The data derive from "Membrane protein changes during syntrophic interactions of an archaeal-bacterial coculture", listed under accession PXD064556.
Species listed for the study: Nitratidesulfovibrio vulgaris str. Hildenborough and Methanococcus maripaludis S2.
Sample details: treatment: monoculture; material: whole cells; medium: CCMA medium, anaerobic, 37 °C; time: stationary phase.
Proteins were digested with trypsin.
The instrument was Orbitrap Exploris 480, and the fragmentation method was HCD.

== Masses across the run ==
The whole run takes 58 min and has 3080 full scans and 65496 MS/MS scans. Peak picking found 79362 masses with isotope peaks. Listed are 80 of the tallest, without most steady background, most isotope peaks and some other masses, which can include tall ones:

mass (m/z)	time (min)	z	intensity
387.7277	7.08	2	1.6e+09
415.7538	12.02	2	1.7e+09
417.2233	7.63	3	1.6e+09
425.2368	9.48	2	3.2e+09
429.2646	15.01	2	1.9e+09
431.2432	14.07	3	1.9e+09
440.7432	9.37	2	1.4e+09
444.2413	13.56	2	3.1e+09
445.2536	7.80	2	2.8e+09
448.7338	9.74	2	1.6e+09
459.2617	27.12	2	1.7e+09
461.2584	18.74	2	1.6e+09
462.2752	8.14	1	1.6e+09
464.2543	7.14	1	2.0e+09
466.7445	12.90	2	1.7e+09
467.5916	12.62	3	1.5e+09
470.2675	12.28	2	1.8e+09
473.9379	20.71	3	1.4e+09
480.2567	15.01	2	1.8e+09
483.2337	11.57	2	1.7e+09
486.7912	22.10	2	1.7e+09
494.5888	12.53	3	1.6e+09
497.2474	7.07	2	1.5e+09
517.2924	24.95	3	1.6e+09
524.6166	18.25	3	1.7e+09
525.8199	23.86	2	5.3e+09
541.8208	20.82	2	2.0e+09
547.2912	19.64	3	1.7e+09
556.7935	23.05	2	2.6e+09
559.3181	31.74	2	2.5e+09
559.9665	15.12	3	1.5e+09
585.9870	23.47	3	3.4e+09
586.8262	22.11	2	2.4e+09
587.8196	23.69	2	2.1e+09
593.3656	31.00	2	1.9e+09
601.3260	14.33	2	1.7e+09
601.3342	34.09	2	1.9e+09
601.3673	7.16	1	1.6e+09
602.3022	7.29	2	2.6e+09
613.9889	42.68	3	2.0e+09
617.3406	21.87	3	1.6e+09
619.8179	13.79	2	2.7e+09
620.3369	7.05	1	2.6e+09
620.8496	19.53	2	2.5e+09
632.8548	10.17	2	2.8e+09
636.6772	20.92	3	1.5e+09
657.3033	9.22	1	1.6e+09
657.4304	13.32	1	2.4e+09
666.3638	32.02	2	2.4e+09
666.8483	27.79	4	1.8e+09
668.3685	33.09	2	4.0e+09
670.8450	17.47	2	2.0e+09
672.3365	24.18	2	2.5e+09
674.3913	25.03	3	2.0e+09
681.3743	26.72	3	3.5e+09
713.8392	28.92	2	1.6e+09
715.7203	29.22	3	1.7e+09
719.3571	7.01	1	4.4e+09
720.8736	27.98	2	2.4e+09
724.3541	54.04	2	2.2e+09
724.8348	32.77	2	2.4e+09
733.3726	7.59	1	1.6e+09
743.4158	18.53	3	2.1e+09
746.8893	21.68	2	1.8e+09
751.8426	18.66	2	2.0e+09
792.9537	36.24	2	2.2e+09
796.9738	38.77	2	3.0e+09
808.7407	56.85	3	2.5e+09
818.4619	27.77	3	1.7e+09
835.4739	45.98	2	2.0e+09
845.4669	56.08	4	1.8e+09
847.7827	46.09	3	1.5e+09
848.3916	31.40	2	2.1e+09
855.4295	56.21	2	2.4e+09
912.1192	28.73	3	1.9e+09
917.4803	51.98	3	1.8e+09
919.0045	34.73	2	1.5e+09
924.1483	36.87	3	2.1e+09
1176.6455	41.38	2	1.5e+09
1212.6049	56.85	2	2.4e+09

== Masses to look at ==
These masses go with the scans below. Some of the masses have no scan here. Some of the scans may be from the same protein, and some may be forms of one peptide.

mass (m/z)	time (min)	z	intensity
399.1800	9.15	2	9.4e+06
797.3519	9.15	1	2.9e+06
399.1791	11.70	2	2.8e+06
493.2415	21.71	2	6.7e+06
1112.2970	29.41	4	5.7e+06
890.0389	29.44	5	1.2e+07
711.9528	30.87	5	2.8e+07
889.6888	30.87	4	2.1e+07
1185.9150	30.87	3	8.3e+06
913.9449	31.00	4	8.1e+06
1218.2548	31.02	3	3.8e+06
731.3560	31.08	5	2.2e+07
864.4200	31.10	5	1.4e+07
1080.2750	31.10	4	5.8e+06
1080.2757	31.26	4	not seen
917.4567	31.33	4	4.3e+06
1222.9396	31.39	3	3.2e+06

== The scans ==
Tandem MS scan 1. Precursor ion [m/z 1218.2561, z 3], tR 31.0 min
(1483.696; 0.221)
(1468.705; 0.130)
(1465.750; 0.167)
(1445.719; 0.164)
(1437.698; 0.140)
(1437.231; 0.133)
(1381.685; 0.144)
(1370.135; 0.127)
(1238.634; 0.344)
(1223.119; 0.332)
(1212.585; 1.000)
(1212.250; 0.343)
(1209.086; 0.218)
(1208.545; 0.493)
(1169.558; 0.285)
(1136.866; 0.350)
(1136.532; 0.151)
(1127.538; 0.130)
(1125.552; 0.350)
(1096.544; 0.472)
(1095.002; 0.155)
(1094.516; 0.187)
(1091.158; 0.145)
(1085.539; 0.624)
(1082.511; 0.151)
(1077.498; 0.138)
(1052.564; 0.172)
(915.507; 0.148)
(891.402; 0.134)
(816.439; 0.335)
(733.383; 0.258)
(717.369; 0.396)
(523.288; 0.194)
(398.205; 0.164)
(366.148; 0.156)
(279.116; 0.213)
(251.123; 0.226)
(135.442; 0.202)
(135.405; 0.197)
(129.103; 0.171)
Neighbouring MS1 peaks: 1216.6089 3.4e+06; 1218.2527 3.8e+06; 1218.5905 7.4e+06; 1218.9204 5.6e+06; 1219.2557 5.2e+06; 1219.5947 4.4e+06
What each peak is: 129.103: y1-H2O, 251.123: a2, 279.116: b2, 366.148: b3, 398.205: internal PDGK, 523.288: y4, 717.369: y6, 733.383: y13(2+), 816.439: y7, 891.402: b8, 915.507: y8, 1052.564: y9, 1085.539: y19(2+), 1094.516: b19(2+), 1096.544: y29(3+), 1125.552: y30(3+), 1208.545: b11, 1212.250: p-H2O(3+), 1212.585: p-NH3(3+), 1223.119: y21(2+), 1238.634: y11, 1381.685: y24(2+), 1445.719: y25(2+), 1465.750: y13, 1468.705: b26(2+), 1483.696: b13
Peptide matches:
* FMSPDGKQTTDFKPSEYLDNIGEHVVGHNYVK [high]
Source protein: F420-non-reducing hydrogenase subunit alpha (vhuA, Q6LWL5)

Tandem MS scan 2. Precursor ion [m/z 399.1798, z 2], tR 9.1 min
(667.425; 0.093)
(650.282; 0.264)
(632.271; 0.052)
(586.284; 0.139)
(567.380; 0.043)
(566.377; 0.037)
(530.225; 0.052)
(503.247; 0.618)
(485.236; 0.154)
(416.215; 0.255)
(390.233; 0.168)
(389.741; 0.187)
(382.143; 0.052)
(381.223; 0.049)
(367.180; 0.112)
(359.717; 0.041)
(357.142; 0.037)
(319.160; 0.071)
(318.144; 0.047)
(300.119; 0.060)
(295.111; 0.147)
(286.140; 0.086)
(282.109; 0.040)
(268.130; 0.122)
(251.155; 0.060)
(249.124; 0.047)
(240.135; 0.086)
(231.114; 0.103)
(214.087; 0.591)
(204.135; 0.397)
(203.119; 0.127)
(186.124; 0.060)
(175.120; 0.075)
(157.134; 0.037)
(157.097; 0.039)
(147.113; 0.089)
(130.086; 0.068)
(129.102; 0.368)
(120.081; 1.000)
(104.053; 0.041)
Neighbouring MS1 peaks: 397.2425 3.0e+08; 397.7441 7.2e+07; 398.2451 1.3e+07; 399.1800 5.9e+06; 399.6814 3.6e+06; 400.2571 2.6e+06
What each peak is: 104.053: Imm-M, 120.081: Imm-F, 129.102: y1-H2O, 130.086: y1-NH3, 147.113: y1, 186.124: y2-H2O, 204.135: y2, 231.114: b2-CH4SO, 282.109: internal SPD-H2O, 295.111: b2, 300.119: internal SPD, 318.144: b3-CH4SO, 319.160: y3, 357.142: internal SPDG, 367.180: p-CH4SO(2+), 382.143: b3, 416.215: y4, 485.236: y5-H2O, 503.247: y5, 530.225: b5-CH4SO, 586.284: y6-CH4SO, 632.271: y6-H2O, 650.282: y6
Peptide matches:
* FM[Oxidation]SPDGK [very high]
Source protein: F420-non-reducing hydrogenase subunit alpha (vhuA, Q6LWL5)

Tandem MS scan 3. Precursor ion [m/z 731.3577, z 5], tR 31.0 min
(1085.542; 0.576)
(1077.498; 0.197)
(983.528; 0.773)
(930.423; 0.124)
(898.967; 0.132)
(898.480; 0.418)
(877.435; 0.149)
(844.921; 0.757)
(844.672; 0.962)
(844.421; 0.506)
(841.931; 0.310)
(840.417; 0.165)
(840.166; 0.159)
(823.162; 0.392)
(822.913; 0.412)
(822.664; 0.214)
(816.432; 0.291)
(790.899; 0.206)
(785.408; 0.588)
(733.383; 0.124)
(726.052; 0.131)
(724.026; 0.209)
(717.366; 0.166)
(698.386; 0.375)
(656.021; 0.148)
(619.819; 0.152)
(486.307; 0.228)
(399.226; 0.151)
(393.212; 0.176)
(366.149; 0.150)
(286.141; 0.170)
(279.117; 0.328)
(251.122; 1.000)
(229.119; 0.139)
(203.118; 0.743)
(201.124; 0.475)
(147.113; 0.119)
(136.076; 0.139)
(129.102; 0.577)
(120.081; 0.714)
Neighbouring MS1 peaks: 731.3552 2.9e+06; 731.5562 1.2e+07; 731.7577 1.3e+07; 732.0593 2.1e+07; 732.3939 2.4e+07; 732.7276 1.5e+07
Same neutral mass as scan 1, in a different charge state and at about the same time. Shared peaks include scan 1's b2, b3, y6, y7, y13(2+) and y19(2+).
What each peak is: 120.081: Imm-F, 129.102: y1-H2O, 136.076: Imm-Y, 147.113: y1, 251.122: a2, 279.117: b2, 366.149: b3, 619.819: y11(2+), 717.366: y6, 724.026: y19(3+), 733.383: y13(2+), 790.899: y14(2+), 816.432: y7, 898.480: y8-NH3, 1085.542: y19(2+)
Peptide matches:
* FMSPDGKQTTDFKPSEYLDNIGEHVVGHNYVK [high]
Source protein: F420-non-reducing hydrogenase subunit alpha (vhuA, Q6LWL5)
Looks chimeric with: DIGLIIHMSAGTSISPDPNKK (3+, m/z 732.06): 229.119: b2, 286.141: b3, 399.226: b4, 486.307: y4, 698.386: y6

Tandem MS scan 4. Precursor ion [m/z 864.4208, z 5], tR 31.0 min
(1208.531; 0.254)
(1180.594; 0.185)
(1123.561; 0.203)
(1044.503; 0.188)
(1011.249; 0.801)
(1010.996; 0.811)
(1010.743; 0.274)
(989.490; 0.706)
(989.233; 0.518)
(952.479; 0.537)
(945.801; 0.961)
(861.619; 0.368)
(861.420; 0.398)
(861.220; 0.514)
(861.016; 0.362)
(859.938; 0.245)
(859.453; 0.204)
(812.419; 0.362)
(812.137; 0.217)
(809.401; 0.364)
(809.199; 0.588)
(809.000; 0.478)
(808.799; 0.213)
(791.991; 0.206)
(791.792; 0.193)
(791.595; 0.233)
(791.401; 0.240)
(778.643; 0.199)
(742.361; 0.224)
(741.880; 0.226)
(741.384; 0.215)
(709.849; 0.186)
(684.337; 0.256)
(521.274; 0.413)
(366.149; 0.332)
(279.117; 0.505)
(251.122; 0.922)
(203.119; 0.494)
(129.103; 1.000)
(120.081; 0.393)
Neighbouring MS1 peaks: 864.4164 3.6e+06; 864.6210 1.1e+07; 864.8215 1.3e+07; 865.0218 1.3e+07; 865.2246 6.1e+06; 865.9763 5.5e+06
Relative to scan 3, this peptide measures about 665.32 Da heavier. Shared peaks include that scan's b2 and b3. Shifted by that mass, divided by the ion's charge: scan 3's y11(2+) to 952.479 (y16(2+) here), y14(2+) to 1123.561 (y19(2+) here), y19(3+) to 945.801 (y24(3+) here).
What each peak is: 120.081: Imm-F, 129.103: y1-H2O, 251.122: a2, 279.117: b2, 366.149: b3, 521.274: y4, 684.337: y5, 741.384: y12(2+), 741.880: y12(2+)+i, 808.799: y35(5+), 809.000: y35(5+)+i, 809.199: y35(5+)+2i, 809.401: y35(5+)+3i, 859.453: y14(2+), 861.016: p-NH3(5+), 861.220: p-NH3(5+)+i, 861.420: p-NH3(5+)+2i, 861.619: p-NH3(5+)+3i, 945.801: y24(3+), 952.479: y16(2+), 1123.561: y19(2+), 1208.531: b11
Peptide matches:
* FMSPDGKQTTDFKPSEYLDNIGEHVVGHNYVKYPYNK [high]
Source protein: F420-non-reducing hydrogenase subunit alpha (vhuA, Q6LWL5)

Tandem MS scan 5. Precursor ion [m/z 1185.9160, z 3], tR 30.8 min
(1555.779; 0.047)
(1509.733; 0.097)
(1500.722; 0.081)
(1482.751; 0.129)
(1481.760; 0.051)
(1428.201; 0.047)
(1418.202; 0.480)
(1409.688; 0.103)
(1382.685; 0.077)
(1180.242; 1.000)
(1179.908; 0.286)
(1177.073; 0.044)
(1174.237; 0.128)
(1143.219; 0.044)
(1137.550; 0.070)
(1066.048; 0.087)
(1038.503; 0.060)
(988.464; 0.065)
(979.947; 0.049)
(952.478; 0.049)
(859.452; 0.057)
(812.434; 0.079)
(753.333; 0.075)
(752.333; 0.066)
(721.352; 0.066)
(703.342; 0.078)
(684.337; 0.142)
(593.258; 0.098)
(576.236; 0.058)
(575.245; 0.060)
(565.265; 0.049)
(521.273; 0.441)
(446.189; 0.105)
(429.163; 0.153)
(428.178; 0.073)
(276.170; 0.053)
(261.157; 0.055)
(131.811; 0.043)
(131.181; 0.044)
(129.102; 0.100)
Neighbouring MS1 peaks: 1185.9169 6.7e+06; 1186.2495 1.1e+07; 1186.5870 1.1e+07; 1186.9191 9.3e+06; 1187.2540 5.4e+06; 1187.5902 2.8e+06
Compared with scan 4, this peptide measures about 762.34 Da lighter. Shared peaks include scan 4's y4, y5, y14(2+) and y16(2+). Shifted by that mass: that scan's b11 to 446.189 (b4 here).
What each peak is: 129.102: y1-H2O, 261.157: y2, 276.170: internal FK, 428.178: b4-H2O, 429.163: b4-NH3, 446.189: b4, 521.273: y4, 565.265: a5, 575.245: b5-H2O, 576.236: b5-NH3, 593.258: b5, 684.337: y5, 703.342: b6-H2O, 721.352: b6, 812.434: y6, 859.452: y14(2+), 952.478: y16(2+), 979.947: b17-NH3(2+), 988.464: b17(2+), 1066.048: y18(2+), 1179.908: p-H2O(3+), 1180.242: p-NH3(3+), 1382.685: y11, 1409.688: y24-NH3(2+), 1418.202: y24(2+), 1428.201: b25-NH3(2+), 1481.760: y12, 1509.733: b26-NH3(2+), 1555.779: y26(2+)
Peptide matches:
* QTTDFKPSEYLDNIGEHVVGHNYVKYPYNK [high]
Source protein: F420-non-reducing hydrogenase subunit alpha (vhuA, Q6LWL5)

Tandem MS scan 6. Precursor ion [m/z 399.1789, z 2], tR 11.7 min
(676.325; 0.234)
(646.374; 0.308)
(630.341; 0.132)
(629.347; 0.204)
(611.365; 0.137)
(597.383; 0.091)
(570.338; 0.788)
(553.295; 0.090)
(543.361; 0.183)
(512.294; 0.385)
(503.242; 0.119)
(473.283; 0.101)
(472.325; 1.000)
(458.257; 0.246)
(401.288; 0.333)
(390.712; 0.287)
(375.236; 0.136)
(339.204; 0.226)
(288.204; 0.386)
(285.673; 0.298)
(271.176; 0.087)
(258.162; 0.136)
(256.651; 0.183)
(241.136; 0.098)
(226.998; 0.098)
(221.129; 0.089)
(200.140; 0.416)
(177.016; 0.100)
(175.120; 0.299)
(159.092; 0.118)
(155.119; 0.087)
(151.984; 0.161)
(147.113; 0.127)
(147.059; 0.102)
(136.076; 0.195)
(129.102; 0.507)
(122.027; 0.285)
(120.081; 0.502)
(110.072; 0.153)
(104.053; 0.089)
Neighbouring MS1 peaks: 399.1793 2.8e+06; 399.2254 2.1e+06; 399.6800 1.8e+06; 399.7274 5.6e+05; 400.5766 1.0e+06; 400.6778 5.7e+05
What each peak is: 104.053: Imm-M, 120.081: Imm-F, 129.102: y1-H2O, 147.113: y1, 503.242: y5
Peptide matches:
* FM[Oxidation]SPDGK [high]
Source protein: F420-non-reducing hydrogenase subunit alpha (vhuA, Q6LWL5)

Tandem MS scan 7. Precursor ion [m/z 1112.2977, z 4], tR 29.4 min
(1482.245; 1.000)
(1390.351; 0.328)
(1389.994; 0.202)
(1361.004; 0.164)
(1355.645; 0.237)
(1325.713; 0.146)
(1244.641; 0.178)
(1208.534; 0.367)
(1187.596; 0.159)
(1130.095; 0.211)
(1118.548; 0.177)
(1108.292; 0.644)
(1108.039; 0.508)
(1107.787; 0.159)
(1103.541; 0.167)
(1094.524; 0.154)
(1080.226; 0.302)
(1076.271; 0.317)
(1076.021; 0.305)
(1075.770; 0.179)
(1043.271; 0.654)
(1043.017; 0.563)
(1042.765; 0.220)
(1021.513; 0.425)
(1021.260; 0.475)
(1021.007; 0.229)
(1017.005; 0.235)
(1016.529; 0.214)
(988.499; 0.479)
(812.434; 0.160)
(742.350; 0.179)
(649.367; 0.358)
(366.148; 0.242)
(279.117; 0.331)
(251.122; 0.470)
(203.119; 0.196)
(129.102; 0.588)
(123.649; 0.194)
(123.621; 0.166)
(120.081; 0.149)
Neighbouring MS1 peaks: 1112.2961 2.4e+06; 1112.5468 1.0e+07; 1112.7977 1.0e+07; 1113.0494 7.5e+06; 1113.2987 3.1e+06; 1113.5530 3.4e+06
Relative to scan 4, the neutral mass is about 128.09 Da heavier. The peaks in common include that scan's b2, b3 and b11. Shifted by that mass, divided by the ion's charge: scan 4's y4 to 649.367 (y5 here), y5 to 812.434 (y6 here), y16(2+) to 1016.529 (y17(2+) here), y19(2+) to 1187.596 (y20(2+) here), y24(3+) to 988.499 (y25(3+) here).
What each peak is: 120.081: Imm-F, 129.102: y1-H2O, 251.122: a2, 279.117: b2, 366.148: b3, 649.367: y5, 742.350: b13(2+), 812.434: y6, 988.499: y25(3+), 1016.529: y17(2+), 1021.007: y35(4+), 1021.260: y35(4+)+i, 1021.513: y35(4+)+2i, 1042.765: y36(4+), 1043.017: y36(4+)+i, 1043.271: y36(4+)+2i, 1080.226: y27(3+), 1107.787: p-H2O(4+), 1108.039: p-NH3(4+), 1108.292: p-NH3(4+)+i, 1118.548: y28(3+), 1130.095: y19(2+), 1187.596: y20(2+), 1208.534: b11, 1361.004: y35(3+), 1482.245: y25(2+)
Peptide matches:
* FMSPDGKQTTDFKPSEYLDNIGEHVVGHNYVKYPYNKK [high]
Source protein: F420-non-reducing hydrogenase subunit alpha (vhuA, Q6LWL5)

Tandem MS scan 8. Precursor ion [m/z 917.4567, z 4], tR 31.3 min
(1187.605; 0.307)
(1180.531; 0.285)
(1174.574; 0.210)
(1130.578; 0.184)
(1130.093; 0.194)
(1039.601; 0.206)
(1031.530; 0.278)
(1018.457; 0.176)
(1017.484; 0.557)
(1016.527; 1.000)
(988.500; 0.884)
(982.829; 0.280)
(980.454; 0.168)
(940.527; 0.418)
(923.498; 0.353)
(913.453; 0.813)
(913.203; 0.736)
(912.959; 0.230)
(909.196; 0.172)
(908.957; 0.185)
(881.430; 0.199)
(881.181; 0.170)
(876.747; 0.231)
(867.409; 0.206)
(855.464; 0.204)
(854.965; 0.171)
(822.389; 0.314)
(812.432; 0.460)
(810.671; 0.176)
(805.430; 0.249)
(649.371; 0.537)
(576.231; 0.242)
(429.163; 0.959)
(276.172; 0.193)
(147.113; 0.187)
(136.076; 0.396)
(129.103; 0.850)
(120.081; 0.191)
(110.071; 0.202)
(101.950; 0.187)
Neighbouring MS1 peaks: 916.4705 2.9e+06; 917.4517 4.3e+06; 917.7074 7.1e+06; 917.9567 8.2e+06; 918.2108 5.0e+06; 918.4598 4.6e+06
Relative to scan 7, this peptide measures about 779.36 Da lighter. Shared peaks include scan 7's y5, y6, y17(2+), y19(2+), y20(2+) and y25(3+). Moved by the same mass: scan 7's b11 to 429.163 (b4 here).
What each peak is: 110.071: Imm-H, 120.081: Imm-F, 129.103: y1-H2O, 136.076: Imm-Y, 147.113: y1, 276.172: internal FK, 429.163: b4, 576.231: b5, 649.371: y5, 805.430: y13(2+), 812.432: y6, 822.389: b22(3+), 854.965: y14(2+), 855.464: y14(2+)+i, 876.747: b23(3+), 912.959: p-H2O(4+), 913.203: p-NH3(4+), 913.453: p-NH3(4+)+i, 923.498: y15(2+), 940.527: y7, 988.500: y25(3+), 1016.527: y17(2+), 1039.601: y8, 1130.093: y19(2+), 1180.531: b10, 1187.605: y20(2+)
Peptide matches:
* [Gln->pyro-Glu]-QTTDFKPSEYLDNIGEHVVGHNYVKYPYNKK [very high]
Source protein: F420-non-reducing hydrogenase subunit alpha (vhuA, Q6LWL5)

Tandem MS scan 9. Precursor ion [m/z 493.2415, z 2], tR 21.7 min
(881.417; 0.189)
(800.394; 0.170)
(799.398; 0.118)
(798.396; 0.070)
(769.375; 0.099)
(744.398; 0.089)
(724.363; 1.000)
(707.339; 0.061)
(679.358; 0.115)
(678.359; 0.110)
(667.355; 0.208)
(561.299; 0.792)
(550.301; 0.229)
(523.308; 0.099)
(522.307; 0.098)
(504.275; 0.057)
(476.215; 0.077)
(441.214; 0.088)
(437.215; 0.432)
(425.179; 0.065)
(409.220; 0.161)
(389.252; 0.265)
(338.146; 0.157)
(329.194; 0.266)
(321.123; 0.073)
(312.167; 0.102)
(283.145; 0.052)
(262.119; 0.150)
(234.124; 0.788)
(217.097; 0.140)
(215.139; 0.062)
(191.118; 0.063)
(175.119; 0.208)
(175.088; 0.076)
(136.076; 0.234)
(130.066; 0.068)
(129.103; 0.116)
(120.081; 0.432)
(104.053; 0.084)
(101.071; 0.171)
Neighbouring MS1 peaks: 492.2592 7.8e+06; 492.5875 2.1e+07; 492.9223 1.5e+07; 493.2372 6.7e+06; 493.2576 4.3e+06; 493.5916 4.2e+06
What each peak is: 120.081: Imm-F, 136.076: Imm-Y, 175.119: y1, 215.139: internal TL, 234.124: a2, 262.119: b2, 389.252: y3, 425.179: b3, 504.275: y4, 561.299: y5, 707.339: y6-NH3, 724.363: y6
Peptide matches:
* NFYGDTLR [very high]
Source protein: F420-non-reducing hydrogenase subunit alpha (vhuA, Q6LWL5)

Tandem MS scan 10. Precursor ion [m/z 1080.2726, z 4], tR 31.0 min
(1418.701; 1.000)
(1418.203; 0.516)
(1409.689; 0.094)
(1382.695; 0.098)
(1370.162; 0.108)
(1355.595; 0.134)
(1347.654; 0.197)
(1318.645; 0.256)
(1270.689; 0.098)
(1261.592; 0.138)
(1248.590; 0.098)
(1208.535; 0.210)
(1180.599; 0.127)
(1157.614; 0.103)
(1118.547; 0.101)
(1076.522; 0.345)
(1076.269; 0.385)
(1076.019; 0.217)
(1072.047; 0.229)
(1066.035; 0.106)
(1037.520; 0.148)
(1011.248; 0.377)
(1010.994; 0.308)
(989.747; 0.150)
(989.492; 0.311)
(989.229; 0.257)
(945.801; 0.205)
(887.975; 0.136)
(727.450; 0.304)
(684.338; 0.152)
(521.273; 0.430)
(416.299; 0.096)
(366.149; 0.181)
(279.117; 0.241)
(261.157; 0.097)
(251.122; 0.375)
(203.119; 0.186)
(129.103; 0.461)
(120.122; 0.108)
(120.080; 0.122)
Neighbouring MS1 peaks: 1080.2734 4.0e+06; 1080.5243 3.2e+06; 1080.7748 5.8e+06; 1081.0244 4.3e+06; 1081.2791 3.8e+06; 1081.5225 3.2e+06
Same neutral mass as scan 4, in a different charge state and at about the same time. Recurring here: scan 4's b2, b3, b11, y4, y5 and y24(3+).
What each peak is: 120.080: Imm-F, 129.103: y1-H2O, 251.122: a2, 261.157: y2, 279.117: b2, 366.149: b3, 521.273: y4, 684.338: y5, 945.801: y24(3+), 1037.520: y26(3+), 1066.035: y18(2+), 1076.019: p-NH3(4+), 1076.269: p-NH3(4+)+i, 1076.522: p-NH3(4+)+2i, 1208.535: b11, 1355.595: b12, 1382.695: y11, 1409.689: y24-NH3(2+), 1418.203: y24(2+), 1418.701: y24(2+)+i
Peptide matches:
* FMSPDGKQTTDFKPSEYLDNIGEHVVGHNYVKYPYNK [high]
Source protein: F420-non-reducing hydrogenase subunit alpha (vhuA, Q6LWL5)

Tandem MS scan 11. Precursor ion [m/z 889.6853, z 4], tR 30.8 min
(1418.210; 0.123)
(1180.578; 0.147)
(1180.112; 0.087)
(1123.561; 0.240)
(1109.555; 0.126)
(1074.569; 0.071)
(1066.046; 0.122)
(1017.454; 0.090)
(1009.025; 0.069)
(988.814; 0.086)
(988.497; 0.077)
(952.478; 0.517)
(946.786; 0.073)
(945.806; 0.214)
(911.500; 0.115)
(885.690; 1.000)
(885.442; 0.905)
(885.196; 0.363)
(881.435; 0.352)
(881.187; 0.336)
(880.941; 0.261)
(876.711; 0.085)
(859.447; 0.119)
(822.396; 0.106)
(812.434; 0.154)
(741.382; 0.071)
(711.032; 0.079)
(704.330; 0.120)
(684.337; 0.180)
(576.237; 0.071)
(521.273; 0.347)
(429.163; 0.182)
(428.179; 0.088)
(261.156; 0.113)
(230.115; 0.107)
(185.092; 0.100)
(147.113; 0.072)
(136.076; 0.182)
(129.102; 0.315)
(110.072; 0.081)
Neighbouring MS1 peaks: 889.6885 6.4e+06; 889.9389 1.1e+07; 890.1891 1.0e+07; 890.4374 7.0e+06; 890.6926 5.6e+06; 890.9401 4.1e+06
The same neutral mass as scan 5, at another charge and at about the same time. The peaks in common include scan 5's y2, y4, y5, y6, y14(2+), y16(2+), y18(2+) and y24(2+).
What each peak is: 110.072: Imm-H, 129.102: y1-H2O, 136.076: Imm-Y, 147.113: y1, 185.092: internal PS, 230.115: b2, 261.156: y2, 428.179: b4-H2O, 429.163: b4-NH3, 521.273: y4, 576.237: b5-NH3, 684.337: y5, 704.330: b6-NH3, 711.032: y18(3+), 741.382: y12(2+), 812.434: y6, 859.447: y14(2+), 885.196: p-H2O(4+), 885.442: p-NH3(4+), 885.690: p-NH3(4+)+i, 911.500: y7, 945.806: y24(3+), 952.478: y16(2+), 988.497: y25(3+), 1009.025: y17(2+), 1017.454: b9-NH3, 1066.046: y18(2+), 1074.569: y8, 1109.555: y28(3+), 1123.561: y19(2+), 1180.112: y20(2+), 1418.210: y24(2+)
Peptide matches:
* QTTDFKPSEYLDNIGEHVVGHNYVKYPYNK [very high]
Source protein: F420-non-reducing hydrogenase subunit alpha (vhuA, Q6LWL5)

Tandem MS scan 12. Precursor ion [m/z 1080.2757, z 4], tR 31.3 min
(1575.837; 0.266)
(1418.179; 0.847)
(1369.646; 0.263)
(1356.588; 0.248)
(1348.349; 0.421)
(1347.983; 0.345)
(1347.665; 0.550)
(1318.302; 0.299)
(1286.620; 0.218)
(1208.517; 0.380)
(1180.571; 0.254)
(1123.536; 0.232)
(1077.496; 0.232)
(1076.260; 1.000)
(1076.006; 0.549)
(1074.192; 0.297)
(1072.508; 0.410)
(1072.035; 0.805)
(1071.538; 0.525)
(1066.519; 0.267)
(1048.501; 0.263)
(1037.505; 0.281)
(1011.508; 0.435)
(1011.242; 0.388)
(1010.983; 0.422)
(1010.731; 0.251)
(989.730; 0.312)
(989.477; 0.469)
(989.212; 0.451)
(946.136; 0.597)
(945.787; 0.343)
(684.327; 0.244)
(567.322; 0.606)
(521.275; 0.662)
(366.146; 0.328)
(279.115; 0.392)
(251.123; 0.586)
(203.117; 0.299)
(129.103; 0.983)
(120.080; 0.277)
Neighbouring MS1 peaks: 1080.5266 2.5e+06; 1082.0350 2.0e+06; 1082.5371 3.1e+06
Same neutral mass as scan 4, in a different charge state and at about the same time. The peaks in common include scan 4's b2, b3, b11, y4, y5, y19(2+) and y24(3+).
What each peak is: 120.080: Imm-F, 129.103: y1-H2O, 251.123: a2, 279.115: b2, 366.146: b3, 521.275: y4, 684.327: y5, 945.787: y24(3+), 1010.731: y35(4+), 1010.983: y35(4+)+i, 1011.242: y35(4+)+2i, 1037.505: y26(3+), 1076.006: p-NH3(4+), 1076.260: p-NH3(4+)+i, 1123.536: y19(2+), 1208.517: b11, 1318.302: y34(3+), 1369.646: y23(2+), 1418.179: y24(2+)
Peptide matches:
* FMSPDGKQTTDFKPSEYLDNIGEHVVGHNYVKYPYNK [low]
Source protein: F420-non-reducing hydrogenase subunit alpha (vhuA, Q6LWL5), if the peptide is right

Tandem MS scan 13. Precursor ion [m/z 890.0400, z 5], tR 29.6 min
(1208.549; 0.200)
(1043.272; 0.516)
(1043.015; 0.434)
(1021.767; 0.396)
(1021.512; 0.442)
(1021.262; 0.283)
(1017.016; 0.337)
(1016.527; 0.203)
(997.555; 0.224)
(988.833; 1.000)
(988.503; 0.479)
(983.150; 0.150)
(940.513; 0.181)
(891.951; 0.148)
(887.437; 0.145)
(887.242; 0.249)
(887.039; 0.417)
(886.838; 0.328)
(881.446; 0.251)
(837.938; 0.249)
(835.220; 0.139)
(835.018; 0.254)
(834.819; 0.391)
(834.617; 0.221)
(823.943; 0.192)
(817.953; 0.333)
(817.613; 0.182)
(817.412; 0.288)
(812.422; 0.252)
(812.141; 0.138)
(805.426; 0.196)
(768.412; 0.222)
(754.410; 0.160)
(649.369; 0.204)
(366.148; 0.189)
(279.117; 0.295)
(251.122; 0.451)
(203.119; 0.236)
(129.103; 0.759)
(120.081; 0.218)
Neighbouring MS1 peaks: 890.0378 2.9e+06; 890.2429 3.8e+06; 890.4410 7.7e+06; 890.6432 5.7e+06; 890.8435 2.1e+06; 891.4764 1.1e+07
The same neutral mass as scan 7, at another charge and at about the same time. Shared peaks include that scan's b2, b3, b11, y5, y6, y17(2+) and y25(3+).
What each peak is: 120.081: Imm-F, 129.103: y1-H2O, 251.122: a2, 279.117: b2, 366.148: b3, 649.369: y5, 805.426: y13(2+), 812.422: y6, 940.513: y7, 988.503: y25(3+), 988.833: y25(3+)+i, 1016.527: y17(2+), 1208.549: b11
Peptide matches:
* FMSPDGKQTTDFKPSEYLDNIGEHVVGHNYVKYPYNKK [low]
Source protein: F420-non-reducing hydrogenase subunit alpha (vhuA, Q6LWL5), if the peptide is right

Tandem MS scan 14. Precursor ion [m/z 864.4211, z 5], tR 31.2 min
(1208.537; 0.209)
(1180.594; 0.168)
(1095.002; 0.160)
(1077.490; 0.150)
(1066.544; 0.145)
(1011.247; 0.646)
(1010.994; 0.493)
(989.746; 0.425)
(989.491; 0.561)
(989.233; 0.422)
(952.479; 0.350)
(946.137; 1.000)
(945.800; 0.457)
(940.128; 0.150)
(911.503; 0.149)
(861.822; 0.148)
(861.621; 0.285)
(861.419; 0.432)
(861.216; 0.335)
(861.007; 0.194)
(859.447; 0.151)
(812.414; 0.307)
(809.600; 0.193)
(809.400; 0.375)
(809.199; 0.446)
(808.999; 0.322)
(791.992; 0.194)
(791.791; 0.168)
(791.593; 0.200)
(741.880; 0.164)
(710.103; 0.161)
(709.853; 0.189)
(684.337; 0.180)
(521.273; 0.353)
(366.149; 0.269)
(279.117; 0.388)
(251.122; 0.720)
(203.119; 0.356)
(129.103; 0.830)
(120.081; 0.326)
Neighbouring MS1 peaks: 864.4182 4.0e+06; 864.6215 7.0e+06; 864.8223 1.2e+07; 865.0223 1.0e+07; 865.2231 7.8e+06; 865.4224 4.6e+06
The same precursor as scan 4 and at about the same time. Recurring here: scan 4's b2, b3, b11, y4, y5, y14(2+), y16(2+) and y24(3+).
What each peak is: 120.081: Imm-F, 129.103: y1-H2O, 251.122: a2, 279.117: b2, 366.149: b3, 521.273: y4, 684.337: y5, 859.447: y14(2+), 861.007: p-NH3(5+), 911.503: y7, 945.800: y24(3+), 946.137: y24(3+)+i, 952.479: y16(2+), 1208.537: b11
Peptide matches:
* FMSPDGKQTTDFKPSEYLDNIGEHVVGHNYVKYPYNK [high]
Source protein: F420-non-reducing hydrogenase subunit alpha (vhuA, Q6LWL5)

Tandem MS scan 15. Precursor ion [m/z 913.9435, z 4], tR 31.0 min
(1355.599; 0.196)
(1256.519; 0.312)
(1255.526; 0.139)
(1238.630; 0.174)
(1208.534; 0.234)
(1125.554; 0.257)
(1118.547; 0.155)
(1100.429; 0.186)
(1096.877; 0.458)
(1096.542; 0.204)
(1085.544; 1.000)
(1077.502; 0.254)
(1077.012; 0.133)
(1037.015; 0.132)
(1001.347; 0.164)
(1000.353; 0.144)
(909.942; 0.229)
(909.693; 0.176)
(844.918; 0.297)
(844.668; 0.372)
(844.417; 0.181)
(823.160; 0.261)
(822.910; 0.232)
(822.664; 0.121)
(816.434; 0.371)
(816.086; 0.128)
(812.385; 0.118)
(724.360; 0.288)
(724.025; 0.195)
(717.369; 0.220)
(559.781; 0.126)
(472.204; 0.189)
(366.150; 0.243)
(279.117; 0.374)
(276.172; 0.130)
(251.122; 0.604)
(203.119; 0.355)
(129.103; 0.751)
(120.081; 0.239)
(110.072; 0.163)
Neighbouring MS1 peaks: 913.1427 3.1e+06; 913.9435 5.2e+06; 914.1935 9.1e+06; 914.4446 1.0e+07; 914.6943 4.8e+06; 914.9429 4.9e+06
Same neutral mass as scan 1, in a different charge state and at about the same time. Shared peaks include scan 1's b3, b11, y6, y7, y11, y19(2+), y29(3+) and y30(3+).
What each peak is: 110.072: Imm-H, 120.081: Imm-F, 129.103: y1-H2O, 251.122: a2, 276.172: internal FK, 279.117: b2, 366.150: b3, 717.369: y6, 724.025: y19(3+), 724.360: y19(3+)+i, 816.434: y7, 844.417: y30(4+), 844.668: y30(4+)+i, 844.918: y30(4+)+2i, 909.693: p-NH3(4+), 909.942: p-NH3(4+)+i, 1037.015: y18(2+), 1077.012: y19-NH3(2+), 1085.544: y19(2+), 1096.542: y29(3+), 1096.877: y29(3+)+i, 1125.554: y30(3+), 1208.534: b11, 1238.630: y11, 1355.599: b12
Peptide matches:
* FMSPDGKQTTDFKPSEYLDNIGEHVVGHNYVK [high]
Source protein: F420-non-reducing hydrogenase subunit alpha (vhuA, Q6LWL5)

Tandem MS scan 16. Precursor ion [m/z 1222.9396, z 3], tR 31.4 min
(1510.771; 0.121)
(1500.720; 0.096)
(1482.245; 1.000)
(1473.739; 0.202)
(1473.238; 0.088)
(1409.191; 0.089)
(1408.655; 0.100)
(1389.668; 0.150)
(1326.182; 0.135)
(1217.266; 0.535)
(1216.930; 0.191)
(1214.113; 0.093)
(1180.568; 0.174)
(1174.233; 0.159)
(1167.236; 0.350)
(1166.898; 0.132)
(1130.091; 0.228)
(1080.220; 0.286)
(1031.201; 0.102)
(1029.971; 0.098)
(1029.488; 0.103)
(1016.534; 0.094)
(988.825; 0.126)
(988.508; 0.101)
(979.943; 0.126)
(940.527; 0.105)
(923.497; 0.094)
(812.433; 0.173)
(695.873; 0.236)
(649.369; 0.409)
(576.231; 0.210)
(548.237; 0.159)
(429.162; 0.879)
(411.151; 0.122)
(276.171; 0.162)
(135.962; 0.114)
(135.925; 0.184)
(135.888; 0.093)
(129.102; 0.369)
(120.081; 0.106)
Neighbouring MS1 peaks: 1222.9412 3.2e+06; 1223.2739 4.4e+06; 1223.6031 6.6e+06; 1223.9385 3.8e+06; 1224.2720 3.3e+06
The same neutral mass as scan 8, in a different charge state and at about the same time. Shared peaks include that scan's b4, b5, y5, y6, y7, y15(2+), y17(2+) and y19(2+).
What each peak is: 120.081: Imm-F, 129.102: y1-H2O, 276.171: internal FK, 411.151: b4-H2O, 429.162: b4, 548.237: a5, 576.231: b5, 649.369: y5, 812.433: y6, 923.497: y15(2+), 940.527: y7, 979.943: b17(2+), 1016.534: y17(2+), 1029.488: b18(2+), 1130.091: y19(2+), 1216.930: p-H2O(3+), 1217.266: p-NH3(3+), 1473.238: y25-H2O(2+), 1473.739: y25-NH3(2+), 1482.245: y25(2+), 1500.720: b26-H2O(2+), 1510.771: y12
Peptide matches:
* [Gln->pyro-Glu]-QTTDFKPSEYLDNIGEHVVGHNYVKYPYNKK [high]
Source protein: F420-non-reducing hydrogenase subunit alpha (vhuA, Q6LWL5)

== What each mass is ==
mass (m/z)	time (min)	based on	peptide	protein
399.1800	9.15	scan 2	FM[Oxidation]SPDGK	vhuA
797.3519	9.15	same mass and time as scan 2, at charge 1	FM[Oxidation]SPDGK	vhuA
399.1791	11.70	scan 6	FM[Oxidation]SPDGK	vhuA
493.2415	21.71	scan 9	NFYGDTLR	vhuA
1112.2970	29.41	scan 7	FMSPDGKQTTDFKPSEYLDNIGEHVVGHNYVKYPYNKK	vhuA
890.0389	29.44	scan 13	FMSPDGKQTTDFKPSEYLDNIGEHVVGHNYVKYPYNKK (uncertain)	vhuA, if the peptide is right
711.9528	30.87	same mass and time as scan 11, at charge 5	QTTDFKPSEYLDNIGEHVVGHNYVKYPYNK	vhuA
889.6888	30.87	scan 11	QTTDFKPSEYLDNIGEHVVGHNYVKYPYNK	vhuA
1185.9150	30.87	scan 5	QTTDFKPSEYLDNIGEHVVGHNYVKYPYNK	vhuA
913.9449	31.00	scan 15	FMSPDGKQTTDFKPSEYLDNIGEHVVGHNYVK	vhuA
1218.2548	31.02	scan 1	FMSPDGKQTTDFKPSEYLDNIGEHVVGHNYVK	vhuA
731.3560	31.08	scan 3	FMSPDGKQTTDFKPSEYLDNIGEHVVGHNYVK	vhuA
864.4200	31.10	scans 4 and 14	FMSPDGKQTTDFKPSEYLDNIGEHVVGHNYVKYPYNK	vhuA
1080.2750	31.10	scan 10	FMSPDGKQTTDFKPSEYLDNIGEHVVGHNYVKYPYNK	vhuA
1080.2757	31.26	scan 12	FMSPDGKQTTDFKPSEYLDNIGEHVVGHNYVKYPYNK (uncertain)	vhuA, if the peptide is right
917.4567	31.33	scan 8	[Gln->pyro-Glu]-QTTDFKPSEYLDNIGEHVVGHNYVKYPYNKK	vhuA
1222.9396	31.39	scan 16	[Gln->pyro-Glu]-QTTDFKPSEYLDNIGEHVVGHNYVKYPYNKK	vhuA

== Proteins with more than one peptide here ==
- Scans 1, 2, 3, 4, 5, 6, 7, 8, 9, 10, 11, 14, 15 and 16: 7 peptides of F420-non-reducing hydrogenase subunit alpha (vhuA, Q6LWL5). These scans cover residues 233-278 of its 418 residues. Scans 12 and 13 may belong here too.